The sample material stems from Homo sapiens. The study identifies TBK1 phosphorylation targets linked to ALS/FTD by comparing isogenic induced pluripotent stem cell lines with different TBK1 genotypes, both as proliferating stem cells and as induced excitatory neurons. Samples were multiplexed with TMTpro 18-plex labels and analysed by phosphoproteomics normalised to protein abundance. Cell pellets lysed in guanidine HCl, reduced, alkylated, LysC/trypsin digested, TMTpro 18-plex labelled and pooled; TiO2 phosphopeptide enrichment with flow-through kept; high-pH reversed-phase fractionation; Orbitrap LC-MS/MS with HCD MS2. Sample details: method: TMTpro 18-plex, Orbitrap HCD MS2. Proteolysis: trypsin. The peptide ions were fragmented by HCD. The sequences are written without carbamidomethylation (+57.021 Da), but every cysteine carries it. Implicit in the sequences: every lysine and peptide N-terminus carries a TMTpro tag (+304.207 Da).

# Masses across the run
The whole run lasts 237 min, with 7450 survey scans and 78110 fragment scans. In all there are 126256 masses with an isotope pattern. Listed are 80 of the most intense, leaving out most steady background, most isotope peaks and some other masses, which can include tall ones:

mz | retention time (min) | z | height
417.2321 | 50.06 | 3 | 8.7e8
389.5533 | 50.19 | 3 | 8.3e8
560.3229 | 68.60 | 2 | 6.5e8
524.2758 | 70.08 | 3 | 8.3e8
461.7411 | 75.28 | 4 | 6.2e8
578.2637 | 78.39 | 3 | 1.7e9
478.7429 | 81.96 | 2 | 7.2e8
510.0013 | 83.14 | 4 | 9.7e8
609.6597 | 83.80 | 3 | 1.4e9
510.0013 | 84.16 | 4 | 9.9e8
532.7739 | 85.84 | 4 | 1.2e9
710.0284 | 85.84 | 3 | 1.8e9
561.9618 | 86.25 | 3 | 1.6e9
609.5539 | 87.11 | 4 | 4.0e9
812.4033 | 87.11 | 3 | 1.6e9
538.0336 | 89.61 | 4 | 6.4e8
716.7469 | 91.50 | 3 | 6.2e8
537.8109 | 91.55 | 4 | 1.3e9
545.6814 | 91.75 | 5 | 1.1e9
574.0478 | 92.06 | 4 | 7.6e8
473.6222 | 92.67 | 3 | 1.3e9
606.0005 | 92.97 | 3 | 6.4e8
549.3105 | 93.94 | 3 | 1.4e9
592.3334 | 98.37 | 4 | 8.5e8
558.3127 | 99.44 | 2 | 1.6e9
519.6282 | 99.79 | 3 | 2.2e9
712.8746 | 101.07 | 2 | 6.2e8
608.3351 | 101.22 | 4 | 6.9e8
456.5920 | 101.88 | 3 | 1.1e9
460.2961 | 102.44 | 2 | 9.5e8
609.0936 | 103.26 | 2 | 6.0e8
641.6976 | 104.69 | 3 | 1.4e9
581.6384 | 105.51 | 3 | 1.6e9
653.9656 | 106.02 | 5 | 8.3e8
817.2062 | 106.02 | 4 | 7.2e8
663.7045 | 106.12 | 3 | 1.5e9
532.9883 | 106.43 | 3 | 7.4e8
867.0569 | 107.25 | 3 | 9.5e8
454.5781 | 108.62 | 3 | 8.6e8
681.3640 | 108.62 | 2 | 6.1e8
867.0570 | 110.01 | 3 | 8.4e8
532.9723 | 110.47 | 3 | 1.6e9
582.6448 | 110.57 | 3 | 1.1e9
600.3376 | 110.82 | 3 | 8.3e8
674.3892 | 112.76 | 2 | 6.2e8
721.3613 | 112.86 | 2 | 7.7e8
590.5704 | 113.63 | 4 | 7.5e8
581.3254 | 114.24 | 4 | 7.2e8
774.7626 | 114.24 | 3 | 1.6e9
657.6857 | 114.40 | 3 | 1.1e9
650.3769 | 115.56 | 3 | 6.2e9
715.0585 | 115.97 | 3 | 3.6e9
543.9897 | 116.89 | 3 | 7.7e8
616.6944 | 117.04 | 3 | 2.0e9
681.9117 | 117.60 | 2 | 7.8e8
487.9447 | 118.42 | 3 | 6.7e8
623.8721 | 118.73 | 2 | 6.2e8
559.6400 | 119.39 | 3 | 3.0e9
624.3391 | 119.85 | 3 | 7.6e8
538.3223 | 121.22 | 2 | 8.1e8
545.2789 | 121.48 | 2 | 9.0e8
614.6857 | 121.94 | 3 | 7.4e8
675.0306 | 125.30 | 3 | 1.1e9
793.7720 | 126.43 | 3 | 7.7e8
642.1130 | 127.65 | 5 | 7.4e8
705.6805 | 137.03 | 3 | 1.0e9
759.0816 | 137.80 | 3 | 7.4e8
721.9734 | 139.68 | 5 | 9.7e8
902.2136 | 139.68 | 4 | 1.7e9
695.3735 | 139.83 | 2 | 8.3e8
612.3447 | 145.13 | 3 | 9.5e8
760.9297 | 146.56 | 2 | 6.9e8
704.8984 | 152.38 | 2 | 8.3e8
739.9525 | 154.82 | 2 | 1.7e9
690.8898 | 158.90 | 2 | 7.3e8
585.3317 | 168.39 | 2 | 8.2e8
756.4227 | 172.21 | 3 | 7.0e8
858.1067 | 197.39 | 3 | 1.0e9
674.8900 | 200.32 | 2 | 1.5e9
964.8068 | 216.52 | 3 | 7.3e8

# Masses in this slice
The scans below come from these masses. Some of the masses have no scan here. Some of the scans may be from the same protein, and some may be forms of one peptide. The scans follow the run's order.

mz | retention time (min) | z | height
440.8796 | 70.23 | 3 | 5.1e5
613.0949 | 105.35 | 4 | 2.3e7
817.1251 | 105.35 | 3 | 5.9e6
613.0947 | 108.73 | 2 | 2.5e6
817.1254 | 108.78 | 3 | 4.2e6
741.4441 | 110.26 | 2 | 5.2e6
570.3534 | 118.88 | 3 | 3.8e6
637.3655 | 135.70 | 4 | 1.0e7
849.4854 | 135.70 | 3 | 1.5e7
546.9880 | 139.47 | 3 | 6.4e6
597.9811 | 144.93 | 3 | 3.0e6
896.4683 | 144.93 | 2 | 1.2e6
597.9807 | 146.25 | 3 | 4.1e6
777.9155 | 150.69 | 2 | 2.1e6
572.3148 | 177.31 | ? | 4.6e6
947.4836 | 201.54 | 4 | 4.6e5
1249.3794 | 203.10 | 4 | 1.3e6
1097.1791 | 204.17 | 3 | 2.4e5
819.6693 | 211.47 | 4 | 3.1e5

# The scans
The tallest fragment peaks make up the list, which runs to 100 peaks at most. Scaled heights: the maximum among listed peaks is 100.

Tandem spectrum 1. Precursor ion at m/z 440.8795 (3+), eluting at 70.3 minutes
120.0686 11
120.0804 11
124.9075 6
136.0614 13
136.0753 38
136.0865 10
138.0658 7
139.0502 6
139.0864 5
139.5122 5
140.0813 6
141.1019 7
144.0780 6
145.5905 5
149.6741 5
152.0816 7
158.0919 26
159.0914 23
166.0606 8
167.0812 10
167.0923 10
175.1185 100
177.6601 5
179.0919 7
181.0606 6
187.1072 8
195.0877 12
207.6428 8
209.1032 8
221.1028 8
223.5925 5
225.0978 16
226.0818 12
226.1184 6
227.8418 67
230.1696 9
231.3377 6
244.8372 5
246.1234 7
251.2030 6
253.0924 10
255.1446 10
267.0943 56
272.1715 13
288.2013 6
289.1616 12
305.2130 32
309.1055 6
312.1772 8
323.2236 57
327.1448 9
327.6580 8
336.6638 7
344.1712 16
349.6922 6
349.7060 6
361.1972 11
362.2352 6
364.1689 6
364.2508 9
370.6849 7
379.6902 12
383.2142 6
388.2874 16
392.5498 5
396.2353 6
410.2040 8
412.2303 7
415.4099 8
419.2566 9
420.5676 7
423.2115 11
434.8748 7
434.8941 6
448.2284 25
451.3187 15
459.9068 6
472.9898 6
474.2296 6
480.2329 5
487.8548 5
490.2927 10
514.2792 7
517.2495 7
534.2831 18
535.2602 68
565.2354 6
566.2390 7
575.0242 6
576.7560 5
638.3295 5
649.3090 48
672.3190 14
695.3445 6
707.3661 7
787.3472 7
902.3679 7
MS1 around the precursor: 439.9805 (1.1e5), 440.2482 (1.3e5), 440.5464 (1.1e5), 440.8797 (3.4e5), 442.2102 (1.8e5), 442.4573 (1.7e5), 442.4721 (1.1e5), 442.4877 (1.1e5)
Labelled peaks: {"158.0919": "y1-NH3", "159.0914": "immonium W", "175.1185": "y1", "305.2130": "cleaved tag", "327.6580": "y5-H2O 2+", "336.6638": "y5 2+", "344.1712": "y2-NH3", "361.1972": "y2", "419.2566": "b1", "434.8748": "precursor-H2O 3+", "448.2284": "y3", "517.2495": "y4-H2O", "534.2831": "b2", "535.2602": "y4", "649.3090": "b3", "672.3190": "y5", "787.3472": "y6", "902.3679": "y7"}
Candidate sequences:
1) NDDHSSWR [0.99]
From: Exonuclease 3'-5' domain-containing protein 2 (EXD2, Q9NVH0)

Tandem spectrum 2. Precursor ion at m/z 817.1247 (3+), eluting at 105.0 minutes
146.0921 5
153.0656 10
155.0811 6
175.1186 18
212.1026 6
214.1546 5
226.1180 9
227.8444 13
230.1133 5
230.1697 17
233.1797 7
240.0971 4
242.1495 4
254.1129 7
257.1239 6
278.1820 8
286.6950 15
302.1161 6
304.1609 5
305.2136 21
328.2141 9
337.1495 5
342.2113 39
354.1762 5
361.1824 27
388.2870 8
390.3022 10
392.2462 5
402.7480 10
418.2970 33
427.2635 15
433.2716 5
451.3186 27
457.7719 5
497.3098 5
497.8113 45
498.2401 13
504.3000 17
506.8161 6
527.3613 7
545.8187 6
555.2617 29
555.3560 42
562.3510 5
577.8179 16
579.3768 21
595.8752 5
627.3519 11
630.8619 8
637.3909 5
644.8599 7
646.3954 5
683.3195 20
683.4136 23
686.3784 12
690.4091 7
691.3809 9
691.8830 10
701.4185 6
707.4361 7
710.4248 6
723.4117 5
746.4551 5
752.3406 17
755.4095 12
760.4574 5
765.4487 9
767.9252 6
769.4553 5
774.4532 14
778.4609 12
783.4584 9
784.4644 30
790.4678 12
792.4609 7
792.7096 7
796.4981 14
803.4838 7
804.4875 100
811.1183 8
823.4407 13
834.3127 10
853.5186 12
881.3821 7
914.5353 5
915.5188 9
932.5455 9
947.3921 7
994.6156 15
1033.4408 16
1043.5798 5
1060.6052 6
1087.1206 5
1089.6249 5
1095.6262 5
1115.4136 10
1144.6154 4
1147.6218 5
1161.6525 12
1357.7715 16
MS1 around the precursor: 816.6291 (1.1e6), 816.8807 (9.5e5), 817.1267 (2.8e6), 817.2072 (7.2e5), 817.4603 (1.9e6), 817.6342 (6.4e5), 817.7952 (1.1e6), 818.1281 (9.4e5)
Labelled peaks: {"305.2136": "cleaved tag", "354.1762": "QQP internal", "392.2462": "b1", "402.7480": "y4 2+", "451.3186": "y1", "497.8113": "b4-H3PO4 2+", "562.3510": "y2-NH3", "579.3768": "y2", "595.8752": "b6-H3PO4 2+", "630.8619": "y8 2+", "644.8599": "b6 2+", "646.3954": "b7-H3PO4 2+", "686.3784": "b7-H2O 2+", "690.4091": "y3-NH3", "707.4361": "y3", "710.4248": "b8-H3PO4 2+", "774.4532": "b9-H3PO4 2+", "784.4644": "precursor-H3PO4 3+", "804.4875": "y4", "811.1183": "precursor-H2O 3+", "823.4407": "b9 2+", "915.5188": "y5-NH3", "932.5455": "y5", "994.6156": "b4-H3PO4", "1043.5798": "y6-NH3", "1060.6052": "y6", "1144.6154": "y7-NH3", "1161.6525": "y7", "1357.7715": "y9"}
Candidate sequences:
1) SKTS(+79.97)PVTQQPQQK [0.95]
2) SKT(+79.97)SPVTQQPQQK [0.05]
The doubt is over which residue is modified.
From: Exonuclease 3'-5' domain-containing protein 2 (EXD2, Q9NVH0)

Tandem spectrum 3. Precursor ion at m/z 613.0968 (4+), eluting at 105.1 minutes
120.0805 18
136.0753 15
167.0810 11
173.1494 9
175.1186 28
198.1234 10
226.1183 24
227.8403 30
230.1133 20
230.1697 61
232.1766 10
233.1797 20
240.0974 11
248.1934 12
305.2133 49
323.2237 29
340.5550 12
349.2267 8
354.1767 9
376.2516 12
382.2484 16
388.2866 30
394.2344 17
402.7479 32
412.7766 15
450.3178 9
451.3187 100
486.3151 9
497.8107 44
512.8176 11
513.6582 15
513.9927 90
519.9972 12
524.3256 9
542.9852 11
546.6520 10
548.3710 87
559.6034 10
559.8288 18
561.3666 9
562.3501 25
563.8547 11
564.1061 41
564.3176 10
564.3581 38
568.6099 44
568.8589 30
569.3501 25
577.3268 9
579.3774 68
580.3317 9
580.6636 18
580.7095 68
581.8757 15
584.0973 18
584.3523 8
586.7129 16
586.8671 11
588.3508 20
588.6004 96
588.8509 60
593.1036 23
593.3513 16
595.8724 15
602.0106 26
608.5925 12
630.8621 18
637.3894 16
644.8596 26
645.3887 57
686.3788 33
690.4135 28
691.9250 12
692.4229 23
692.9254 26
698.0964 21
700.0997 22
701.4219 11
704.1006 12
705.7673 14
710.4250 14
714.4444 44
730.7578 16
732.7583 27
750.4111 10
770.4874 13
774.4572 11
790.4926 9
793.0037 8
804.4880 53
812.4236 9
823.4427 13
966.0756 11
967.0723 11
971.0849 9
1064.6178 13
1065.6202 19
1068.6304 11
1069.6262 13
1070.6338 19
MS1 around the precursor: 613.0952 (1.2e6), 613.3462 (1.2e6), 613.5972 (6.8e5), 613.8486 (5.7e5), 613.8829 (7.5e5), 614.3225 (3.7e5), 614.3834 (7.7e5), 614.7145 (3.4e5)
Same neutral mass as scan 2, in a different charge state and at about the same time. Shared peaks include that scan's b6 2+, b9 2+, y1, y2, y4, y4 2+ and y8 2+.
Labelled peaks: {"305.2133": "cleaved tag", "354.1767": "QQP internal", "394.2344": "y4-NH3 2+", "402.7479": "y4 2+", "412.7766": "b2 2+", "451.3187": "y1", "497.8107": "b4-H3PO4 2+", "561.3666": "y2-H2O", "562.3501": "y2-NH3", "579.3774": "y2", "588.6004": "precursor-H3PO4 4+", "588.8509": "precursor-H3PO4 4+ isotope", "595.8724": "b6-H3PO4 2+", "608.5925": "precursor-H2O 4+", "630.8621": "y8 2+", "644.8596": "b6 2+", "686.3788": "b7-H2O 2+", "690.4135": "y3-NH3", "710.4250": "b8-H3PO4 2+", "750.4111": "b8-H2O 2+", "774.4572": "b9-H3PO4 2+", "804.4880": "y4", "823.4427": "b9 2+"}
Candidate sequences:
1) SKTS(+79.97)PVTQQPQQK [0.90]
2) SKT(+79.97)SPVTQQPQQK [0.10]
The doubt is over which residue is modified.
From: Exonuclease 3'-5' domain-containing protein 2 (EXD2, Q9NVH0)

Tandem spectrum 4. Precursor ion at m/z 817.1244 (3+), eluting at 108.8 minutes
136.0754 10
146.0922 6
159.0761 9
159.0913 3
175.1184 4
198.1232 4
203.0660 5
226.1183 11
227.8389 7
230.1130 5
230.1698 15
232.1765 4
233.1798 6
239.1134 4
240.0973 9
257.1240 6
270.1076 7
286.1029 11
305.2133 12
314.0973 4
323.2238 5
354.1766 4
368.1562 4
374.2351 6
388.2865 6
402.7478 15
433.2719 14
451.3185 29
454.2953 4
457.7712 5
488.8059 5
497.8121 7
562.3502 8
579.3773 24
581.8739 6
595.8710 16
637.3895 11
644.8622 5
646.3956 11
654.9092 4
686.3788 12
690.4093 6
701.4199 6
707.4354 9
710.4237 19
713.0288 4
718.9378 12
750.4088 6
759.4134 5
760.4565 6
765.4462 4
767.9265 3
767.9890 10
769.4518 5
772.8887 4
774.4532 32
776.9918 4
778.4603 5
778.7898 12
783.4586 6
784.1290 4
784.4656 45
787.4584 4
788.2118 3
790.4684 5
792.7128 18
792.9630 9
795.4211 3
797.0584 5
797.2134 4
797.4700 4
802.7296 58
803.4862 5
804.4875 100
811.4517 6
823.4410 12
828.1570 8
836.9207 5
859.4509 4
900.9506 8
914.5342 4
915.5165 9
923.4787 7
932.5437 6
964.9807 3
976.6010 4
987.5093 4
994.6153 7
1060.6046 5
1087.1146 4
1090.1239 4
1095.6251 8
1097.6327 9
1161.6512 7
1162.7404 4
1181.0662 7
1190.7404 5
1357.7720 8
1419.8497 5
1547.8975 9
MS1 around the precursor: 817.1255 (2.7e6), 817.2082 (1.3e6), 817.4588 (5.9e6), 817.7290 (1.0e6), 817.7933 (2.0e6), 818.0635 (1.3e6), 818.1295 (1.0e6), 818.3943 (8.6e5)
Same precursor as scan 2, but 4 min later. A modification may sit on another residue here, which would move the fragments between the two sites. Recurring here: scan 2's y2, y3, y4, y4 2+, y5, y6, y7 and y9.
Labelled peaks: {"198.1232": "QP-CO internal", "226.1183": "QP internal", "230.1130": "TQ internal", "257.1240": "QQ internal", "305.2133": "cleaved tag", "354.1766": "QQP internal", "402.7478": "y4 2+", "451.3185": "y1", "454.2953": "b3-H3PO4 2+", "497.8121": "b4-H3PO4 2+", "562.3502": "y2-NH3", "579.3773": "y2", "595.8710": "b6-H3PO4 2+", "644.8622": "b6 2+", "646.3956": "b7-H3PO4 2+", "686.3788": "b7-H2O 2+", "690.4093": "y3-NH3", "707.4354": "y3", "710.4237": "b8-H3PO4 2+", "750.4088": "b8-H2O 2+", "759.4134": "b8 2+", "774.4532": "b9-H3PO4 2+", "784.4656": "precursor-H3PO4 3+", "787.4584": "y4-NH3", "804.4875": "y4", "811.4517": "precursor-NH3 3+", "823.4410": "b9 2+", "915.5165": "y5-NH3", "932.5437": "y5", "994.6153": "b4-H3PO4", "1060.6046": "y6", "1161.6512": "y7", "1190.7404": "b6-H3PO4", "1357.7720": "y9", "1419.8497": "b8-H3PO4", "1547.8975": "b9-H3PO4"}
Candidate sequences:
1) S(+79.97)KTSPVTQQPQQK [0.85]
2) SKTS(+79.97)PVTQQPQQK [0.05]
The doubt is over which residue is modified.
From: Exonuclease 3'-5' domain-containing protein 2 (EXD2, Q9NVH0)

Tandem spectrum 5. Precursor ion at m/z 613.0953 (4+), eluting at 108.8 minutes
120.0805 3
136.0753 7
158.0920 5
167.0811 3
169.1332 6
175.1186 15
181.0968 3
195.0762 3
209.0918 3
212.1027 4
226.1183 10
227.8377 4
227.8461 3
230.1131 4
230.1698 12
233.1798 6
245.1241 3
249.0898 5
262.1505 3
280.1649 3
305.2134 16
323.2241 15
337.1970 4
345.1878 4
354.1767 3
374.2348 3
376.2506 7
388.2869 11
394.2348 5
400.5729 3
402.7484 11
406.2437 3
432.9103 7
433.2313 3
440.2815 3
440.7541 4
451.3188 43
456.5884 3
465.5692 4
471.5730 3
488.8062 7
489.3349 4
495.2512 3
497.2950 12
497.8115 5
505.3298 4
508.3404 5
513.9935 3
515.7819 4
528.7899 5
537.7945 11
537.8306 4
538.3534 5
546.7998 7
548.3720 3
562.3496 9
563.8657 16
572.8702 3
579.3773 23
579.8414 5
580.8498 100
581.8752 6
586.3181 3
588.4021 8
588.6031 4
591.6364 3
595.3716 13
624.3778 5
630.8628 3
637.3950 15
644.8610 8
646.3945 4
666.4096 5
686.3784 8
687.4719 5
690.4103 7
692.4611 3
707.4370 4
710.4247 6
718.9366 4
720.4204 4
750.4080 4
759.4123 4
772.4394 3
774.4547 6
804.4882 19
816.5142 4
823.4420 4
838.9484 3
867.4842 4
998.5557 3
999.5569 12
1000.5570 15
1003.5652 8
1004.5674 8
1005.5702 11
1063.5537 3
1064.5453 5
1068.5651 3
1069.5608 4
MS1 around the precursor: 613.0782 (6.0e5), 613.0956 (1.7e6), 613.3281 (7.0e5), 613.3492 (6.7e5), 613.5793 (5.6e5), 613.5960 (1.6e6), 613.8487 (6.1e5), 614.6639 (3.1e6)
The same neutral mass as scan 2, in a different charge state, but 4 min later. Shared peaks include scan 2's b6 2+, b9 2+, y1, y2, y3, y4, y4 2+ and y8 2+.
Labelled peaks: {"305.2134": "cleaved tag", "354.1767": "QQP internal", "394.2348": "y4-NH3 2+", "402.7484": "y4 2+", "451.3188": "y1", "497.8115": "b4-H3PO4 2+", "537.7945": "b4-H2O 2+", "546.7998": "b4 2+", "562.3496": "y2-NH3", "579.3773": "y2", "586.3181": "b5-H2O 2+", "588.6031": "precursor-H3PO4 4+", "630.8628": "y8 2+", "644.8610": "b6 2+", "646.3945": "b7-H3PO4 2+", "686.3784": "b7-H2O 2+", "690.4103": "y3-NH3", "707.4370": "y3", "710.4247": "b8-H3PO4 2+", "750.4080": "b8-H2O 2+", "759.4123": "b8 2+", "774.4547": "b9-H3PO4 2+", "804.4882": "y4", "823.4420": "b9 2+"}
Candidate sequences:
1) SKTS(+79.97)PVTQQPQQK [0.55]
2) S(+79.97)KTSPVTQQPQQK [0.35]
3) SKT(+79.97)SPVTQQPQQK [0.05]
The doubt is over which residue is modified.
From: Exonuclease 3'-5' domain-containing protein 2 (EXD2, Q9NVH0)

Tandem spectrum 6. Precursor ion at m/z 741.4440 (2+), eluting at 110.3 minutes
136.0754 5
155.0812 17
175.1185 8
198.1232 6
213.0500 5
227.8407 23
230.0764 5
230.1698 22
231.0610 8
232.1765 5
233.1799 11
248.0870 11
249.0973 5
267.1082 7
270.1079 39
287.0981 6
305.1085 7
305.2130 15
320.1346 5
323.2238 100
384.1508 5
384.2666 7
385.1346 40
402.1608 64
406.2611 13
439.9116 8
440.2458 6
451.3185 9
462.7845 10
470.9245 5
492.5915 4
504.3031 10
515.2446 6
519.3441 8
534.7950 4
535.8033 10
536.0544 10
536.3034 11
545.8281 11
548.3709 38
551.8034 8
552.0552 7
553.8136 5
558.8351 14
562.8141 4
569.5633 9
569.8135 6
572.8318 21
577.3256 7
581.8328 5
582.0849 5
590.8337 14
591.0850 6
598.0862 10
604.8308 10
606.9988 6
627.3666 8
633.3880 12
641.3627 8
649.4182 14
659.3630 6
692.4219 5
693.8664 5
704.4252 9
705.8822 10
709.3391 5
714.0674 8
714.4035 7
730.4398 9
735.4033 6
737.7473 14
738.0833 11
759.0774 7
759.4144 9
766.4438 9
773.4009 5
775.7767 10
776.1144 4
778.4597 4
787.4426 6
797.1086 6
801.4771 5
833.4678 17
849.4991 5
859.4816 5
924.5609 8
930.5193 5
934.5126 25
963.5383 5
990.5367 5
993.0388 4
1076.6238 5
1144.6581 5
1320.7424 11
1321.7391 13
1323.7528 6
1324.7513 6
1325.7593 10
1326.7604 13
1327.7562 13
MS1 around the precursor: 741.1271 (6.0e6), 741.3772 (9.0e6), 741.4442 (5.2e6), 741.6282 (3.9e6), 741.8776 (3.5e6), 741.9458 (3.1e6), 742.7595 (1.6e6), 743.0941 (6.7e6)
Labelled peaks: {"305.2130": "cleaved tag", "406.2611": "b1", "451.3185": "y1", "519.3441": "b2", "548.3709": "y2", "633.3880": "b3", "649.4182": "y3", "704.4252": "b4", "778.4597": "y4", "833.4678": "b5", "849.4991": "y5", "934.5126": "b6", "963.5383": "y6", "1076.6238": "y7"}
Candidate sequences:
1) TLNAETPK [0.99]
From: 7SK snRNA methylphosphate capping enzyme (MEPCE, Q7L2J0)

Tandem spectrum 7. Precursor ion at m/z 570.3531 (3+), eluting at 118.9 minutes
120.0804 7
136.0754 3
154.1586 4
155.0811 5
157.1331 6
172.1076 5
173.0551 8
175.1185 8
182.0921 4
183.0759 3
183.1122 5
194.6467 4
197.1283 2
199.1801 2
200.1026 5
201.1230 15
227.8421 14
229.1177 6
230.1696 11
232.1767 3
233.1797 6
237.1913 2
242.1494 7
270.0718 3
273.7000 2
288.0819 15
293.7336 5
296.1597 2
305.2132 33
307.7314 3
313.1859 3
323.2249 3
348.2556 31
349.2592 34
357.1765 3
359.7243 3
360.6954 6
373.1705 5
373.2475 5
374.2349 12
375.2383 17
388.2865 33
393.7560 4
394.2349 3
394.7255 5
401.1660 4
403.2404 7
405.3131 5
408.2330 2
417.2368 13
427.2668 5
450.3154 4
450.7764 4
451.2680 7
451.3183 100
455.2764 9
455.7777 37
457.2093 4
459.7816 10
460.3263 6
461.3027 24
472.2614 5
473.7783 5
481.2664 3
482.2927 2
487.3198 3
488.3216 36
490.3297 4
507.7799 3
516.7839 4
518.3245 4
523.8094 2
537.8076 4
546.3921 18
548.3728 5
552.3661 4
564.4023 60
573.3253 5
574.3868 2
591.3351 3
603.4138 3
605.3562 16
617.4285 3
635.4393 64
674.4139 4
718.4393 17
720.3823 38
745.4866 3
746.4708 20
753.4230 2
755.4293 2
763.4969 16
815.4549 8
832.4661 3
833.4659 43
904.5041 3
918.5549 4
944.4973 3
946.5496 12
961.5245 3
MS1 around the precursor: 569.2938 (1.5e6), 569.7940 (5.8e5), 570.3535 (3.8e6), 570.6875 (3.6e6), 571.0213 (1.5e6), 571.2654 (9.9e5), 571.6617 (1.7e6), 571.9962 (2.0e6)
Labelled peaks: {"120.0804": "immonium F", "305.2132": "cleaved tag", "313.1859": "QIA internal", "360.6954": "b3 2+", "408.2330": "b4-H2O 2+", "417.2368": "b4 2+", "451.3183": "y1", "472.2614": "b5-H2O 2+", "481.2664": "b5 2+", "537.8076": "b6 2+", "546.3921": "y2-H2O", "564.4023": "y2", "573.3253": "b7 2+", "617.4285": "y3-H2O", "635.4393": "y3", "720.3823": "b3", "815.4549": "b4-H2O", "833.4659": "b4", "944.4973": "b5-NH3", "961.5245": "b5"}
Candidate sequences:
1) HFMLQIALK [0.99]
From: 3',5'-cyclic-AMP phosphodiesterase 7B (PDE7B, Q9NP56)

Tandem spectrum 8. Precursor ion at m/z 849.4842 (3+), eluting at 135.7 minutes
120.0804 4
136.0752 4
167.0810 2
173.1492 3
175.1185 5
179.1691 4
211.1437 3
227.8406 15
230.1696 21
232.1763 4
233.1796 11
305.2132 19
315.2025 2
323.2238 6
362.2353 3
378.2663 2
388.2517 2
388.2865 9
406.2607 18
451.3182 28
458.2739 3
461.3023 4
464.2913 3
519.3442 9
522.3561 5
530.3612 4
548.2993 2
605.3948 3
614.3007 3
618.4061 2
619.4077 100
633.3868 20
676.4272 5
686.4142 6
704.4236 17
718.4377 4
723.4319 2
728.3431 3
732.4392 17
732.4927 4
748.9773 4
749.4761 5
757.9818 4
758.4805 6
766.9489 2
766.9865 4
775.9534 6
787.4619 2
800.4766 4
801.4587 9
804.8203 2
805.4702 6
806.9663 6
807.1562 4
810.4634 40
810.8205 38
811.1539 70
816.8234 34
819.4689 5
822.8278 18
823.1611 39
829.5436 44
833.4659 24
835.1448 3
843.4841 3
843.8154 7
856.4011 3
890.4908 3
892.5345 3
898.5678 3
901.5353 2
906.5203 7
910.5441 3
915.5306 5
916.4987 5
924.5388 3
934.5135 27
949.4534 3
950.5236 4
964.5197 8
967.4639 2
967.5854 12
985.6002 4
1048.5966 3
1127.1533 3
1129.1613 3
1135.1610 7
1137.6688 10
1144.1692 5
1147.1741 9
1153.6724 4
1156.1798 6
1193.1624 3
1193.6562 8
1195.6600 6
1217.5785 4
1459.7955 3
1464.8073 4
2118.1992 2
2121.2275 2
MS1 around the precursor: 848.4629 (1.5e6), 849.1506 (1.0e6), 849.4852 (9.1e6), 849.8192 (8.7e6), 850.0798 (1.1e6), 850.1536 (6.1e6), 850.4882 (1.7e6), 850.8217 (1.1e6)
Against scan 6, this peptide measures about 1064.56 Da heavier. Recurring here: scan 6's b1, b2, b3, b4, b5, b6 and y1.
Labelled peaks: {"211.1437": "PL internal", "305.2132": "cleaved tag", "378.2663": "a1", "406.2607": "b1", "451.3182": "y1", "519.3442": "b2", "522.3561": "y2", "530.3612": "PK internal", "605.3948": "a3", "619.4077": "y3", "633.3868": "b3", "676.4272": "a4", "686.4142": "b4-H2O", "704.4236": "b4", "718.4377": "TPKS internal", "723.4319": "b8-H2O 2+", "732.4392": "b8 2+", "732.4927": "y4", "757.9818": "y9-H3PO4 2+", "758.4805": "y9-H3PO4 2+ isotope", "766.9489": "b9-H2O 2+", "775.9534": "b9 2+", "805.4702": "a5", "806.9663": "y9 2+", "810.4634": "b10-H3PO4 2+", "816.8234": "precursor-H3PO4 3+", "829.5436": "y5", "833.4659": "b5", "843.4841": "precursor-H2O 3+", "843.8154": "precursor-H2O 3+ isotope", "898.5678": "y6-H3PO4", "906.5203": "a6", "915.5306": "b12-H3PO4 2+", "916.4987": "b6-H2O", "934.5135": "b6", "964.5197": "b12 2+", "985.6002": "y7-H3PO4"}
Candidate sequences:
1) TLNAETPKSS(+79.97)PLPAK [0.95]
From: 7SK snRNA methylphosphate capping enzyme (MEPCE, Q7L2J0)

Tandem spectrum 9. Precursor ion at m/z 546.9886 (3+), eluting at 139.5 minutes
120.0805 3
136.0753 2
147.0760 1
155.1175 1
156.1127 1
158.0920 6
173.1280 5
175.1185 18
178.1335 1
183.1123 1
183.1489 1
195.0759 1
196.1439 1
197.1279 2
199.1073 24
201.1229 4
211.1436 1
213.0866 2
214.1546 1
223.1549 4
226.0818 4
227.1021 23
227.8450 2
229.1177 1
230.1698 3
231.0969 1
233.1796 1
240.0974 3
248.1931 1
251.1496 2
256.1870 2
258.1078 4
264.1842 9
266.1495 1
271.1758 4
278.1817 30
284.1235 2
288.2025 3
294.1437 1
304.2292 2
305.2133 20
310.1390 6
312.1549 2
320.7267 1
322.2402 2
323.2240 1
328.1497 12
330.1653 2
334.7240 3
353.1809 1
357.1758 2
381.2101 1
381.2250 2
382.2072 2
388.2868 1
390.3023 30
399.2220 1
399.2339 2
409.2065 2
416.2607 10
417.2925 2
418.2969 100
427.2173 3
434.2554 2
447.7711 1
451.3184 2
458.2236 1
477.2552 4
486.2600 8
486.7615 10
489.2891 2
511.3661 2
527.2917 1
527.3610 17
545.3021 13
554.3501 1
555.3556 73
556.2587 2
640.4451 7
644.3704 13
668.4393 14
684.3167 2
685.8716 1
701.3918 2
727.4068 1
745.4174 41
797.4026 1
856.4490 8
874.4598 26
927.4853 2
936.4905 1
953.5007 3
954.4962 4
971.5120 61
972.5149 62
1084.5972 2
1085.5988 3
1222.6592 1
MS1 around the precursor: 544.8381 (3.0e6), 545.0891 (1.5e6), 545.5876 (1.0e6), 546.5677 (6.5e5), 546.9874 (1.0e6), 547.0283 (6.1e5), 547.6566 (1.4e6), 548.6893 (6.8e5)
Labelled peaks: {"158.0920": "y1-NH3", "173.1280": "TV-CO internal", "175.1185": "y1", "183.1123": "TV-H2O internal", "183.1489": "LP-CO internal", "199.1073": "PE-CO internal", "201.1229": "TV internal", "211.1436": "LP internal", "213.0866": "ET-H2O internal", "223.1549": "HL-CO internal", "227.1021": "PE internal", "229.1177": "VE internal", "231.0969": "ET internal", "240.0974": "EQ-H2O internal", "251.1496": "HL internal", "258.1078": "EQ internal", "271.1758": "y2-NH3", "278.1817": "b2 2+", "288.2025": "y2", "305.2133": "cleaved tag", "310.1390": "PET-H2O internal", "312.1549": "ETV-H2O internal", "328.1497": "PET internal", "330.1653": "ETV internal", "334.7240": "b3 2+", "357.1758": "VEQ internal", "390.3023": "a1", "399.2339": "y3-NH3", "416.2607": "y3", "418.2969": "b1", "427.2173": "PETV internal", "447.7711": "b5 2+", "458.2236": "TVEQ internal", "477.2552": "y8-H2O 2+", "486.2600": "y8 2+", "489.2891": "b6-H2O 2+", "527.2917": "y4-H2O", "527.3610": "a2", "545.3021": "y4", "555.3556": "b2", "556.2587": "PETVE internal", "640.4451": "a3", "644.3704": "y5", "668.4393": "b3", "684.3167": "PETVEQ internal", "727.4068": "y6-H2O", "745.4174": "y6", "856.4490": "y7-H2O", "874.4598": "y7", "953.5007": "y8-H2O", "971.5120": "y8", "972.5149": "y8 isotope", "1084.5972": "y9"}
Candidate sequences:
1) IHLPETVEQLR [0.99]
From: Peripheral plasma membrane protein CASK (CASK, O14936)

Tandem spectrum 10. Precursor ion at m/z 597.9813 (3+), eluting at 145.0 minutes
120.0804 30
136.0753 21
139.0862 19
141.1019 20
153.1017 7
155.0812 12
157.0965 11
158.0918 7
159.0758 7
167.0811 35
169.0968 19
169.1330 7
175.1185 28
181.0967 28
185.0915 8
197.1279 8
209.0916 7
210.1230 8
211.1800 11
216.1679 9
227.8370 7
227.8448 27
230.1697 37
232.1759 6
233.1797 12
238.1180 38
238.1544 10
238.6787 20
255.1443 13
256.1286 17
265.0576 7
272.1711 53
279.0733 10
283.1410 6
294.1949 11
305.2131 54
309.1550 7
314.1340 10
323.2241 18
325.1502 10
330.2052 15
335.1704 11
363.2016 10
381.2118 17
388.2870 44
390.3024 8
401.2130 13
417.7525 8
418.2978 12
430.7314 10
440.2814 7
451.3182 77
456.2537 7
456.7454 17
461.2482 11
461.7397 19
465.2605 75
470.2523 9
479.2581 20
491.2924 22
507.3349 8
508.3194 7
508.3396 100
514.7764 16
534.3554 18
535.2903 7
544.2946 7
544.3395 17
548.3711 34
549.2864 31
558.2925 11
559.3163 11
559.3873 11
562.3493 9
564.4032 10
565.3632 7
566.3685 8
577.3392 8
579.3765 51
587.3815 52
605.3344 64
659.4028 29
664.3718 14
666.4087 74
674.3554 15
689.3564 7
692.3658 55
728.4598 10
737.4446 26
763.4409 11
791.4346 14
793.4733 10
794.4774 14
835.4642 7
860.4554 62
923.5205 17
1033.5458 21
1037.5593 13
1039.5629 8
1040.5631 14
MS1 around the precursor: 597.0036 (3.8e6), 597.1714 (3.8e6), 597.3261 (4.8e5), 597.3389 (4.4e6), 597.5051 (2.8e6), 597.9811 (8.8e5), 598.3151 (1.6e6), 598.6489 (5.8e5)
Labelled peaks: {"238.1180": "PAS-H2O internal", "256.1286": "PAS internal", "305.2131": "cleaved tag", "417.7525": "y6 2+", "451.3182": "y1", "491.2924": "b1", "508.3396": "y2", "562.3493": "y3-NH3", "577.3392": "a2", "579.3765": "y3", "605.3344": "b2", "664.3718": "a3", "666.4087": "y4", "674.3554": "b3-H2O", "692.3658": "b3", "737.4446": "y5", "763.4409": "a4", "791.4346": "b4", "860.4554": "b5-H3PO4"}
Candidate sequences:
1) WNSVS(+79.97)PASAGK [0.99]
From: Protein LYRIC (MTDH, Q86UE4)

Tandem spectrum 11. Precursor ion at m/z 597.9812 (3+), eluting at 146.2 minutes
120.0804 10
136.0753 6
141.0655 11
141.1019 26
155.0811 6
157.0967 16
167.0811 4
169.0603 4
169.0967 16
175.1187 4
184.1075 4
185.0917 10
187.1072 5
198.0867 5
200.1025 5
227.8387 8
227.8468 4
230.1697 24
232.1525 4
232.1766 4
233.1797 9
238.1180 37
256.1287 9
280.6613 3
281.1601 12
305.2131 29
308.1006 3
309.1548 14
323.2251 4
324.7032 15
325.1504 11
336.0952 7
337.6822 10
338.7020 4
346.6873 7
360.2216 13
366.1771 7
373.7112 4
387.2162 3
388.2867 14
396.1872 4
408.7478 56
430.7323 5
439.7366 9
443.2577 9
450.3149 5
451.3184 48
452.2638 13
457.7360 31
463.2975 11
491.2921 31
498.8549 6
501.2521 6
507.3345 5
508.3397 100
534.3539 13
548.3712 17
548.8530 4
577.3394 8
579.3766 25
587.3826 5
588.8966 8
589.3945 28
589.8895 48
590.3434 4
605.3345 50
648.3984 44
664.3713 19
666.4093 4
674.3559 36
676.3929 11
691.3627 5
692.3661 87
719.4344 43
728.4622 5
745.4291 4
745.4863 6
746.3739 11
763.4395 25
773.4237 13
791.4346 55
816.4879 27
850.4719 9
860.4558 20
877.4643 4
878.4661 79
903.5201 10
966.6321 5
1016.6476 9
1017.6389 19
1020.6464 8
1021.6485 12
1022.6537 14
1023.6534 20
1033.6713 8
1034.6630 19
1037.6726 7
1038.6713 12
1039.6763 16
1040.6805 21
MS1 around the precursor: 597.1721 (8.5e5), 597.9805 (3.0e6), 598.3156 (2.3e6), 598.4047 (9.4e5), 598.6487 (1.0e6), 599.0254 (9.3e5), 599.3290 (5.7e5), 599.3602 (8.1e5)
The same precursor as scan 10. A modification may sit on another residue here, which would move the fragments between the two sites. Shared peaks include scan 10's b1, b2, b3, b4, y1, y2 and y3.
Labelled peaks: {"141.1019": "PA-CO internal", "157.0967": "SP-CO internal", "167.0811": "SP-H2O internal", "169.0967": "PA internal", "185.0917": "SP internal", "187.1072": "SV internal", "238.1180": "SPA-H2O internal", "256.1287": "SPA internal", "305.2131": "cleaved tag", "324.7032": "y4-H3PO4 2+", "336.0952": "PAS(+79.97) internal", "360.2216": "y5-H3PO4 2+", "408.7478": "y6-H3PO4 2+", "451.3184": "y1", "452.2638": "y7-H3PO4 2+", "457.7360": "y6 2+", "463.2975": "a1", "491.2921": "b1", "501.2521": "y7 2+", "508.3397": "y2", "577.3394": "a2", "579.3766": "y3", "605.3345": "b2", "648.3984": "y4-H3PO4", "664.3713": "a3", "674.3559": "b3-H2O", "692.3661": "b3", "719.4344": "y5-H3PO4", "746.3739": "y4", "763.4395": "a4", "773.4237": "b4-H2O", "791.4346": "b4", "816.4879": "y6-H3PO4", "850.4719": "a5", "860.4558": "b5-H2O", "878.4661": "b5", "903.5201": "y7-H3PO4"}
Candidate sequences:
1) WNSVSPAS(+79.97)AGK [0.99]
From: Protein LYRIC (MTDH, Q86UE4)

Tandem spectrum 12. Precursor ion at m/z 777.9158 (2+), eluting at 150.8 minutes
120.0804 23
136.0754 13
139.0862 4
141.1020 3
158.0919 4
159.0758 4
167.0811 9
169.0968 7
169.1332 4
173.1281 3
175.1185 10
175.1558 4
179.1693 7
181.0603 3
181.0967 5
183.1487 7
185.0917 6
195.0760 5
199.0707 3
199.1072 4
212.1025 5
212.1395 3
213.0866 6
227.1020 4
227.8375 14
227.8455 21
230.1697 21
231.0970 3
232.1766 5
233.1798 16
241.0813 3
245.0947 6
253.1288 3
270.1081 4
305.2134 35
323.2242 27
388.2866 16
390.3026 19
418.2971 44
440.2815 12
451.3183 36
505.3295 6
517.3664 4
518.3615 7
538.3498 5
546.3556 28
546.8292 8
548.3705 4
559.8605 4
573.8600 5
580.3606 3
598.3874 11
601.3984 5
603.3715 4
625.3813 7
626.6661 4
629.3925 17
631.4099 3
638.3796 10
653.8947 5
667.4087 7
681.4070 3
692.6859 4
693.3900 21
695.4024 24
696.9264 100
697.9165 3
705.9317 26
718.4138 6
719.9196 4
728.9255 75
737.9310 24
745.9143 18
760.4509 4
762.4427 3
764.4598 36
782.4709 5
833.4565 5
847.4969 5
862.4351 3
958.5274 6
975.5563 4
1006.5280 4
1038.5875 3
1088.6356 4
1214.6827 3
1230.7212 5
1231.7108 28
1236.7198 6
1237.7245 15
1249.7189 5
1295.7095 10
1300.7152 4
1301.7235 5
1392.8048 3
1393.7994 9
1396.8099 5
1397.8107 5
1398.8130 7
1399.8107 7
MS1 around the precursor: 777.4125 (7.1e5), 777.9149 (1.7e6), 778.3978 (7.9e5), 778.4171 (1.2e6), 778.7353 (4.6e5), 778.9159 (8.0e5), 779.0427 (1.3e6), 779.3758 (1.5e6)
Labelled peaks: {"120.0804": "immonium F", "305.2134": "cleaved tag", "390.3026": "a1", "418.2971": "b1", "451.3183": "y1", "518.3615": "a2", "546.3556": "b2", "598.3874": "y2", "629.3925": "b3-CH4SO", "667.4087": "y3-H3PO4", "693.3900": "b3", "728.9255": "precursor-H3PO4 2+", "745.9143": "precursor-CH4SO 2+", "764.4598": "y4-H3PO4", "862.4351": "y4", "1006.5280": "b6-H3PO4"}
Candidate sequences:
1) LQM(+15.99)PS(+79.97)FK [0.99]
From: Protein AHNAK2 (AHNAK2, Q8IVF2)

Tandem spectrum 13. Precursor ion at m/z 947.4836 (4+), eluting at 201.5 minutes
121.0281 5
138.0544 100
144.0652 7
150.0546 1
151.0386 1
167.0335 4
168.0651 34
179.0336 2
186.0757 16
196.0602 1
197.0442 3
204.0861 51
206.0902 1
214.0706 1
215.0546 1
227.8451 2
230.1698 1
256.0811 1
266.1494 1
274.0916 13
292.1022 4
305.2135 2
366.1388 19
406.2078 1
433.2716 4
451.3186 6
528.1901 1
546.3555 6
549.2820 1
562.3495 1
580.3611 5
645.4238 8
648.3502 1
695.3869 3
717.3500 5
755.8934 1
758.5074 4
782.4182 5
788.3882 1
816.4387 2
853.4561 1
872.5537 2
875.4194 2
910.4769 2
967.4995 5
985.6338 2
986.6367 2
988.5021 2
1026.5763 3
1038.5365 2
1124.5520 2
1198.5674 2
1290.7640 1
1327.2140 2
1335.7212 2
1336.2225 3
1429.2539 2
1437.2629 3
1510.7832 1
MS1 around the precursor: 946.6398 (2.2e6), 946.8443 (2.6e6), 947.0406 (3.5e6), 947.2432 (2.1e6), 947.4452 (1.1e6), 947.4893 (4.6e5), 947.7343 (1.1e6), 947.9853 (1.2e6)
Labelled peaks: {"305.2135": "cleaved tag", "549.2820": "b2", "648.3502": "b3", "717.3500": "y7", "755.8934": "y16 2+", "788.3882": "y8", "816.4387": "b5-H3PO4", "875.4194": "y9", "988.5021": "y10", "1026.5763": "b7-H3PO4", "1124.5520": "b7", "1510.7832": "y16"}
Candidate sequences:
1) DEVVS(+79.97)PLPSALQGPSGSLSAPPAASVISAPPSSSSR [0.90]
From: 7SK snRNA methylphosphate capping enzyme (MEPCE, Q7L2J0)

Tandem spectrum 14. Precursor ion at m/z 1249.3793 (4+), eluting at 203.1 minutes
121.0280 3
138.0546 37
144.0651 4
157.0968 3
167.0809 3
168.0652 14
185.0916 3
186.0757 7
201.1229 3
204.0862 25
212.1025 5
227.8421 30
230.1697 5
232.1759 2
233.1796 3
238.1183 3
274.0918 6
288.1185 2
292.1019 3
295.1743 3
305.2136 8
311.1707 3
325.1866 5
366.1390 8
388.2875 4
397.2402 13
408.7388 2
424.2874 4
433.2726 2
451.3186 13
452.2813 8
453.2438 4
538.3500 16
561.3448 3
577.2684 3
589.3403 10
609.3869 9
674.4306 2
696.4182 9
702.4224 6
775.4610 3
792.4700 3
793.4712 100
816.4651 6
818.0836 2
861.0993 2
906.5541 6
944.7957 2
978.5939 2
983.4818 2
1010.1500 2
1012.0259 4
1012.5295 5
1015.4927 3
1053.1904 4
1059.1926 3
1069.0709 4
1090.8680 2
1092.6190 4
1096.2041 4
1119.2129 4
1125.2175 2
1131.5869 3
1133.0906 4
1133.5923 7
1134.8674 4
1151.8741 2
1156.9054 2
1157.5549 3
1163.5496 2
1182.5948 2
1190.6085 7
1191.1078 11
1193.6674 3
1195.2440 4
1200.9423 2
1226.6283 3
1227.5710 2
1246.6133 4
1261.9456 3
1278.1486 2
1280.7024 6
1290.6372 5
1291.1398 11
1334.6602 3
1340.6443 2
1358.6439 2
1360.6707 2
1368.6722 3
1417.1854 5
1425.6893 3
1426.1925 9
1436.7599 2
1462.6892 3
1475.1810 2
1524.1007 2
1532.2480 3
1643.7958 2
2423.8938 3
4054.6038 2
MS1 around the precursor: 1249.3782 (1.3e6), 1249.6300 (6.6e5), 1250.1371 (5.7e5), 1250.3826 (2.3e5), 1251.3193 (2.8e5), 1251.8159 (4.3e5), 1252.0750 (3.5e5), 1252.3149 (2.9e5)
Labelled peaks: {"157.0968": "PS-CO internal", "167.0809": "PS-H2O internal", "185.0916": "PS internal", "201.1229": "SL internal", "212.1025": "NP internal", "288.1185": "AES internal", "295.1743": "b2 2+", "305.2136": "cleaved tag", "325.1866": "PNL internal", "397.2402": "y5 2+", "408.7388": "b4 2+", "424.2874": "a1", "451.3186": "y1", "452.2813": "b1", "453.2438": "PNLQ internal", "538.3500": "y2", "561.3448": "a2", "589.3403": "b2", "609.3869": "y3", "674.4306": "a3", "696.4182": "y4", "702.4224": "b3", "775.4610": "y5-H2O", "793.4712": "y5", "816.4651": "b4", "906.5541": "y6", "1012.0259": "b11 2+", "1012.5295": "b11 2+ isotope", "1092.6190": "y8", "1131.5869": "b6", "1133.0906": "b13 2+", "1133.5923": "b13 2+ isotope", "1190.6085": "b14 2+", "1191.1078": "b14 2+ isotope", "1193.6674": "y9", "1246.6133": "b7", "1280.7024": "y10", "1290.6372": "b16 2+", "1291.1398": "b16 2+ isotope", "1368.6722": "b18-H3PO4 2+", "1425.6893": "b19-H3PO4 2+", "1426.1925": "b19-H3PO4 2+ isotope"}
Candidate sequences:
1) FHINWEDNTEKLEDAESS(+79.97)NPNLQSLLSTDALPSASK via the M+1 peak [0.50]
2) FHINWEDNTEKLEDAES(+79.97)SNPNLQSLLSTDALPSASK via the M+1 peak [0.45]
The doubt is over which residue is modified.
From: Histone chaperone ASF1A (ASF1A, Q9Y294)

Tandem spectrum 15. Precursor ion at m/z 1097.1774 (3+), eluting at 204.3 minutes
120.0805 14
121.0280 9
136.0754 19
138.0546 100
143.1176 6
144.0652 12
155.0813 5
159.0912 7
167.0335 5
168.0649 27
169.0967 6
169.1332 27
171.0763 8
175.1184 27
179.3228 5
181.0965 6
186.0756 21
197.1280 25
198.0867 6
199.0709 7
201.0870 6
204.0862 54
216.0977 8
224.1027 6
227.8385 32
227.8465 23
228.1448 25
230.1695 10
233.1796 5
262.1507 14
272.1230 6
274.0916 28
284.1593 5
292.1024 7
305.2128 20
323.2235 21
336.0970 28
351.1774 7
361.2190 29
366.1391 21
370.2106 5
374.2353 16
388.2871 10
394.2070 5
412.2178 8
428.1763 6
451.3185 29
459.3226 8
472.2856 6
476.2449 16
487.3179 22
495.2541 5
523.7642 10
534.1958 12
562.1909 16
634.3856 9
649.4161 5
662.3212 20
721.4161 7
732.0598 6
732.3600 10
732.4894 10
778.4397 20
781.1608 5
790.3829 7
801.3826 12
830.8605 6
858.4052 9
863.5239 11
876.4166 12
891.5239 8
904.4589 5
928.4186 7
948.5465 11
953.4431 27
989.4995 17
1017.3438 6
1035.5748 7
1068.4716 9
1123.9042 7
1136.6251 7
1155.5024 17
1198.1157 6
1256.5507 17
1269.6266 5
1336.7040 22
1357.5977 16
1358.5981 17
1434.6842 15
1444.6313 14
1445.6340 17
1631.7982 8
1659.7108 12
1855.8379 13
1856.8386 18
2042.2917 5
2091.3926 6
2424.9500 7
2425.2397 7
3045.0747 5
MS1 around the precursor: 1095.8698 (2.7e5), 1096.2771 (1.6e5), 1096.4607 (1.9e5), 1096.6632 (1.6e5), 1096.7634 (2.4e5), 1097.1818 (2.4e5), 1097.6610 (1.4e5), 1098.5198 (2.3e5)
Labelled peaks: {"120.0805": "immonium F", "136.0754": "immonium Y", "159.0912": "immonium W", "175.1184": "y1", "262.1507": "y2", "284.1593": "PVS internal", "305.2128": "cleaved tag", "361.2190": "y3", "412.2178": "PVSQ internal", "476.2449": "y4", "487.3179": "b2-H3PO4", "634.3856": "b3-H3PO4", "662.3212": "y5", "721.4161": "b4-H3PO4", "732.3600": "b3", "778.4397": "b5-H3PO4", "790.3829": "y6", "801.3826": "b4-H2O", "858.4052": "b5-H2O", "876.4166": "b5", "891.5239": "b6-H3PO4", "928.4186": "y16 2+", "948.5465": "b7-H3PO4", "953.4431": "y7", "989.4995": "b6", "1035.5748": "b8-H3PO4", "1068.4716": "y8", "1136.6251": "b9-H3PO4", "1155.5024": "y9", "1256.5507": "y10", "1336.7040": "b11-H3PO4", "1357.5977": "y11", "1358.5981": "y11 isotope", "1434.6842": "b11", "1444.6313": "y12", "1445.6340": "y12 isotope", "1659.7108": "y14", "1855.8379": "y16", "1856.8386": "y16 isotope"}
Candidate sequences:
1) S(+79.97)IFSGIGSTAEPVSQSTTSDYQWDVSR [0.99]
From: Protein LYRIC (MTDH, Q86UE4)

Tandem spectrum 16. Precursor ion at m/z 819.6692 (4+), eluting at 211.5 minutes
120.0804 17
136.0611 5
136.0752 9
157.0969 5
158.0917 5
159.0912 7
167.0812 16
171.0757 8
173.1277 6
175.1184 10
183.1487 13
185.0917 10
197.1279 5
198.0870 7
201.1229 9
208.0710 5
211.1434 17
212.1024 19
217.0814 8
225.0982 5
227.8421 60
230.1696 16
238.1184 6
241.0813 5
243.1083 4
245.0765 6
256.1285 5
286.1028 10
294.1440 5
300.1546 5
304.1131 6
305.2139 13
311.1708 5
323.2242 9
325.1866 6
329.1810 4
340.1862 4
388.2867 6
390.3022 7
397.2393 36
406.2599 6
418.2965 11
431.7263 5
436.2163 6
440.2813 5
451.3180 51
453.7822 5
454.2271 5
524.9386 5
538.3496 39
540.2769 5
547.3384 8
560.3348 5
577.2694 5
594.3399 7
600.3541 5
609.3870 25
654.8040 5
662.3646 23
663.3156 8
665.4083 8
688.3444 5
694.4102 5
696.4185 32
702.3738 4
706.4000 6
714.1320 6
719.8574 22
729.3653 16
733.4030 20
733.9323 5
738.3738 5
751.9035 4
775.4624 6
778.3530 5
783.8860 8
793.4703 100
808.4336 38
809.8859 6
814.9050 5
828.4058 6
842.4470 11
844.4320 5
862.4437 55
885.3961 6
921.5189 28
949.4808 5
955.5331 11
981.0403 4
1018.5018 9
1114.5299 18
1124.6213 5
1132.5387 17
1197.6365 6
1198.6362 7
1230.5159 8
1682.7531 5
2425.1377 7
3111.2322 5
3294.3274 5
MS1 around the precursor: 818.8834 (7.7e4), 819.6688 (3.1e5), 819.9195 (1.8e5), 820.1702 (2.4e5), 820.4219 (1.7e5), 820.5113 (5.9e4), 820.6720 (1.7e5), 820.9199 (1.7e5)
Labelled peaks: {"238.1184": "PSA-H2O internal", "256.1285": "PSA internal", "286.1028": "STD-H2O internal", "300.1546": "DAL internal", "304.1131": "STD internal", "305.2139": "cleaved tag", "311.1708": "LQS-H2O internal", "325.1866": "PNL internal", "329.1810": "LQS internal", "390.3022": "a1", "397.2393": "y5 2+", "418.2965": "b1", "451.3180": "y1", "453.7822": "y6 2+", "538.3496": "y2", "540.2769": "PNLQS internal", "547.3384": "b2", "609.3870": "y3", "662.3646": "b3", "696.4185": "y4", "733.4030": "b4", "775.4624": "y5-H2O", "793.4703": "y5", "844.4320": "b5-H2O", "862.4437": "b5", "949.4808": "b6", "1018.5018": "b7-H3PO4", "1132.5387": "b8-H3PO4", "1230.5159": "b8", "1682.7531": "b12"}
Candidate sequences:
1) LEDAESS(+79.97)NPNLQSLLSTDALPSASK [0.90]
2) LEDAES(+79.97)SNPNLQSLLSTDALPSASK [0.10]
The doubt is over which residue is modified.
From: Histone chaperone ASF1A (ASF1A, Q9Y294)

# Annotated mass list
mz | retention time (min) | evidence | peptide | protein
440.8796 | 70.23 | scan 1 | NDDHSSWR | EXD2
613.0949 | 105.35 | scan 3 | SKTS(+79.97)PVTQQPQQK (site uncertain) | EXD2
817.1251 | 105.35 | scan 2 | SKTS(+79.97)PVTQQPQQK (site uncertain) | EXD2
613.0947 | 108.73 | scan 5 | SKTS(+79.97)PVTQQPQQK (site uncertain) | EXD2
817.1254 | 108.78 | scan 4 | S(+79.97)KTSPVTQQPQQK (site uncertain) | EXD2
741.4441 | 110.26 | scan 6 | TLNAETPK | MEPCE
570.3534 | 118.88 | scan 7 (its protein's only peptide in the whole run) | HFMLQIALK | PDE7B (rests on one peptide)
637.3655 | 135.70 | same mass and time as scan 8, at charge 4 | TLNAETPKSS(+79.97)PLPAK | MEPCE
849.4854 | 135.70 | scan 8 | TLNAETPKSS(+79.97)PLPAK | MEPCE
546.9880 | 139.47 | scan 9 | IHLPETVEQLR | CASK
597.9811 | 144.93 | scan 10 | WNSVS(+79.97)PASAGK | MTDH
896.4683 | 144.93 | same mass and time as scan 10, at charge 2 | WNSVS(+79.97)PASAGK | MTDH
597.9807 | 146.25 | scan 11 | WNSVSPAS(+79.97)AGK | MTDH
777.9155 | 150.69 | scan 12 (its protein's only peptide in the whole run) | LQM(+15.99)PS(+79.97)FK | AHNAK2 (rests on one peptide)
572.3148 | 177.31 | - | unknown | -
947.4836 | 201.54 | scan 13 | DEVVS(+79.97)PLPSALQGPSGSLSAPPAASVISAPPSSSSR | MEPCE
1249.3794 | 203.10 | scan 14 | FHINWEDNTEKLEDAESS(+79.97)NPNLQSLLSTDALPSASK via the M+1 peak (site uncertain) | ASF1A
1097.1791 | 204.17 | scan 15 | S(+79.97)IFSGIGSTAEPVSQSTTSDYQWDVSR | MTDH
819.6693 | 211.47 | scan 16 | LEDAESS(+79.97)NPNLQSLLSTDALPSASK (site uncertain) | ASF1A

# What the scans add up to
- Scans 1, 2, 3, 4 and 5: 2 peptides of Exonuclease 3'-5' domain-containing protein 2 (EXD2, Q9NVH0). These scans cover residues 34-46 and 271-278 of its 621 residues.
- Scans 6, 8 and 13: 3 peptides of 7SK snRNA methylphosphate capping enzyme (MEPCE, Q7L2J0). These scans cover residues 208-222 and 326-361 of its 689 residues.
- Scans 10, 11 and 15: 2 peptides of Protein LYRIC (MTDH, Q86UE4). These scans cover residues 304-314 and 344-370 of its 582 residues.
- Scans 14 and 16: 2 peptides of Histone chaperone ASF1A (ASF1A, Q9Y294). These scans cover residues 149-184 of its 204 residues.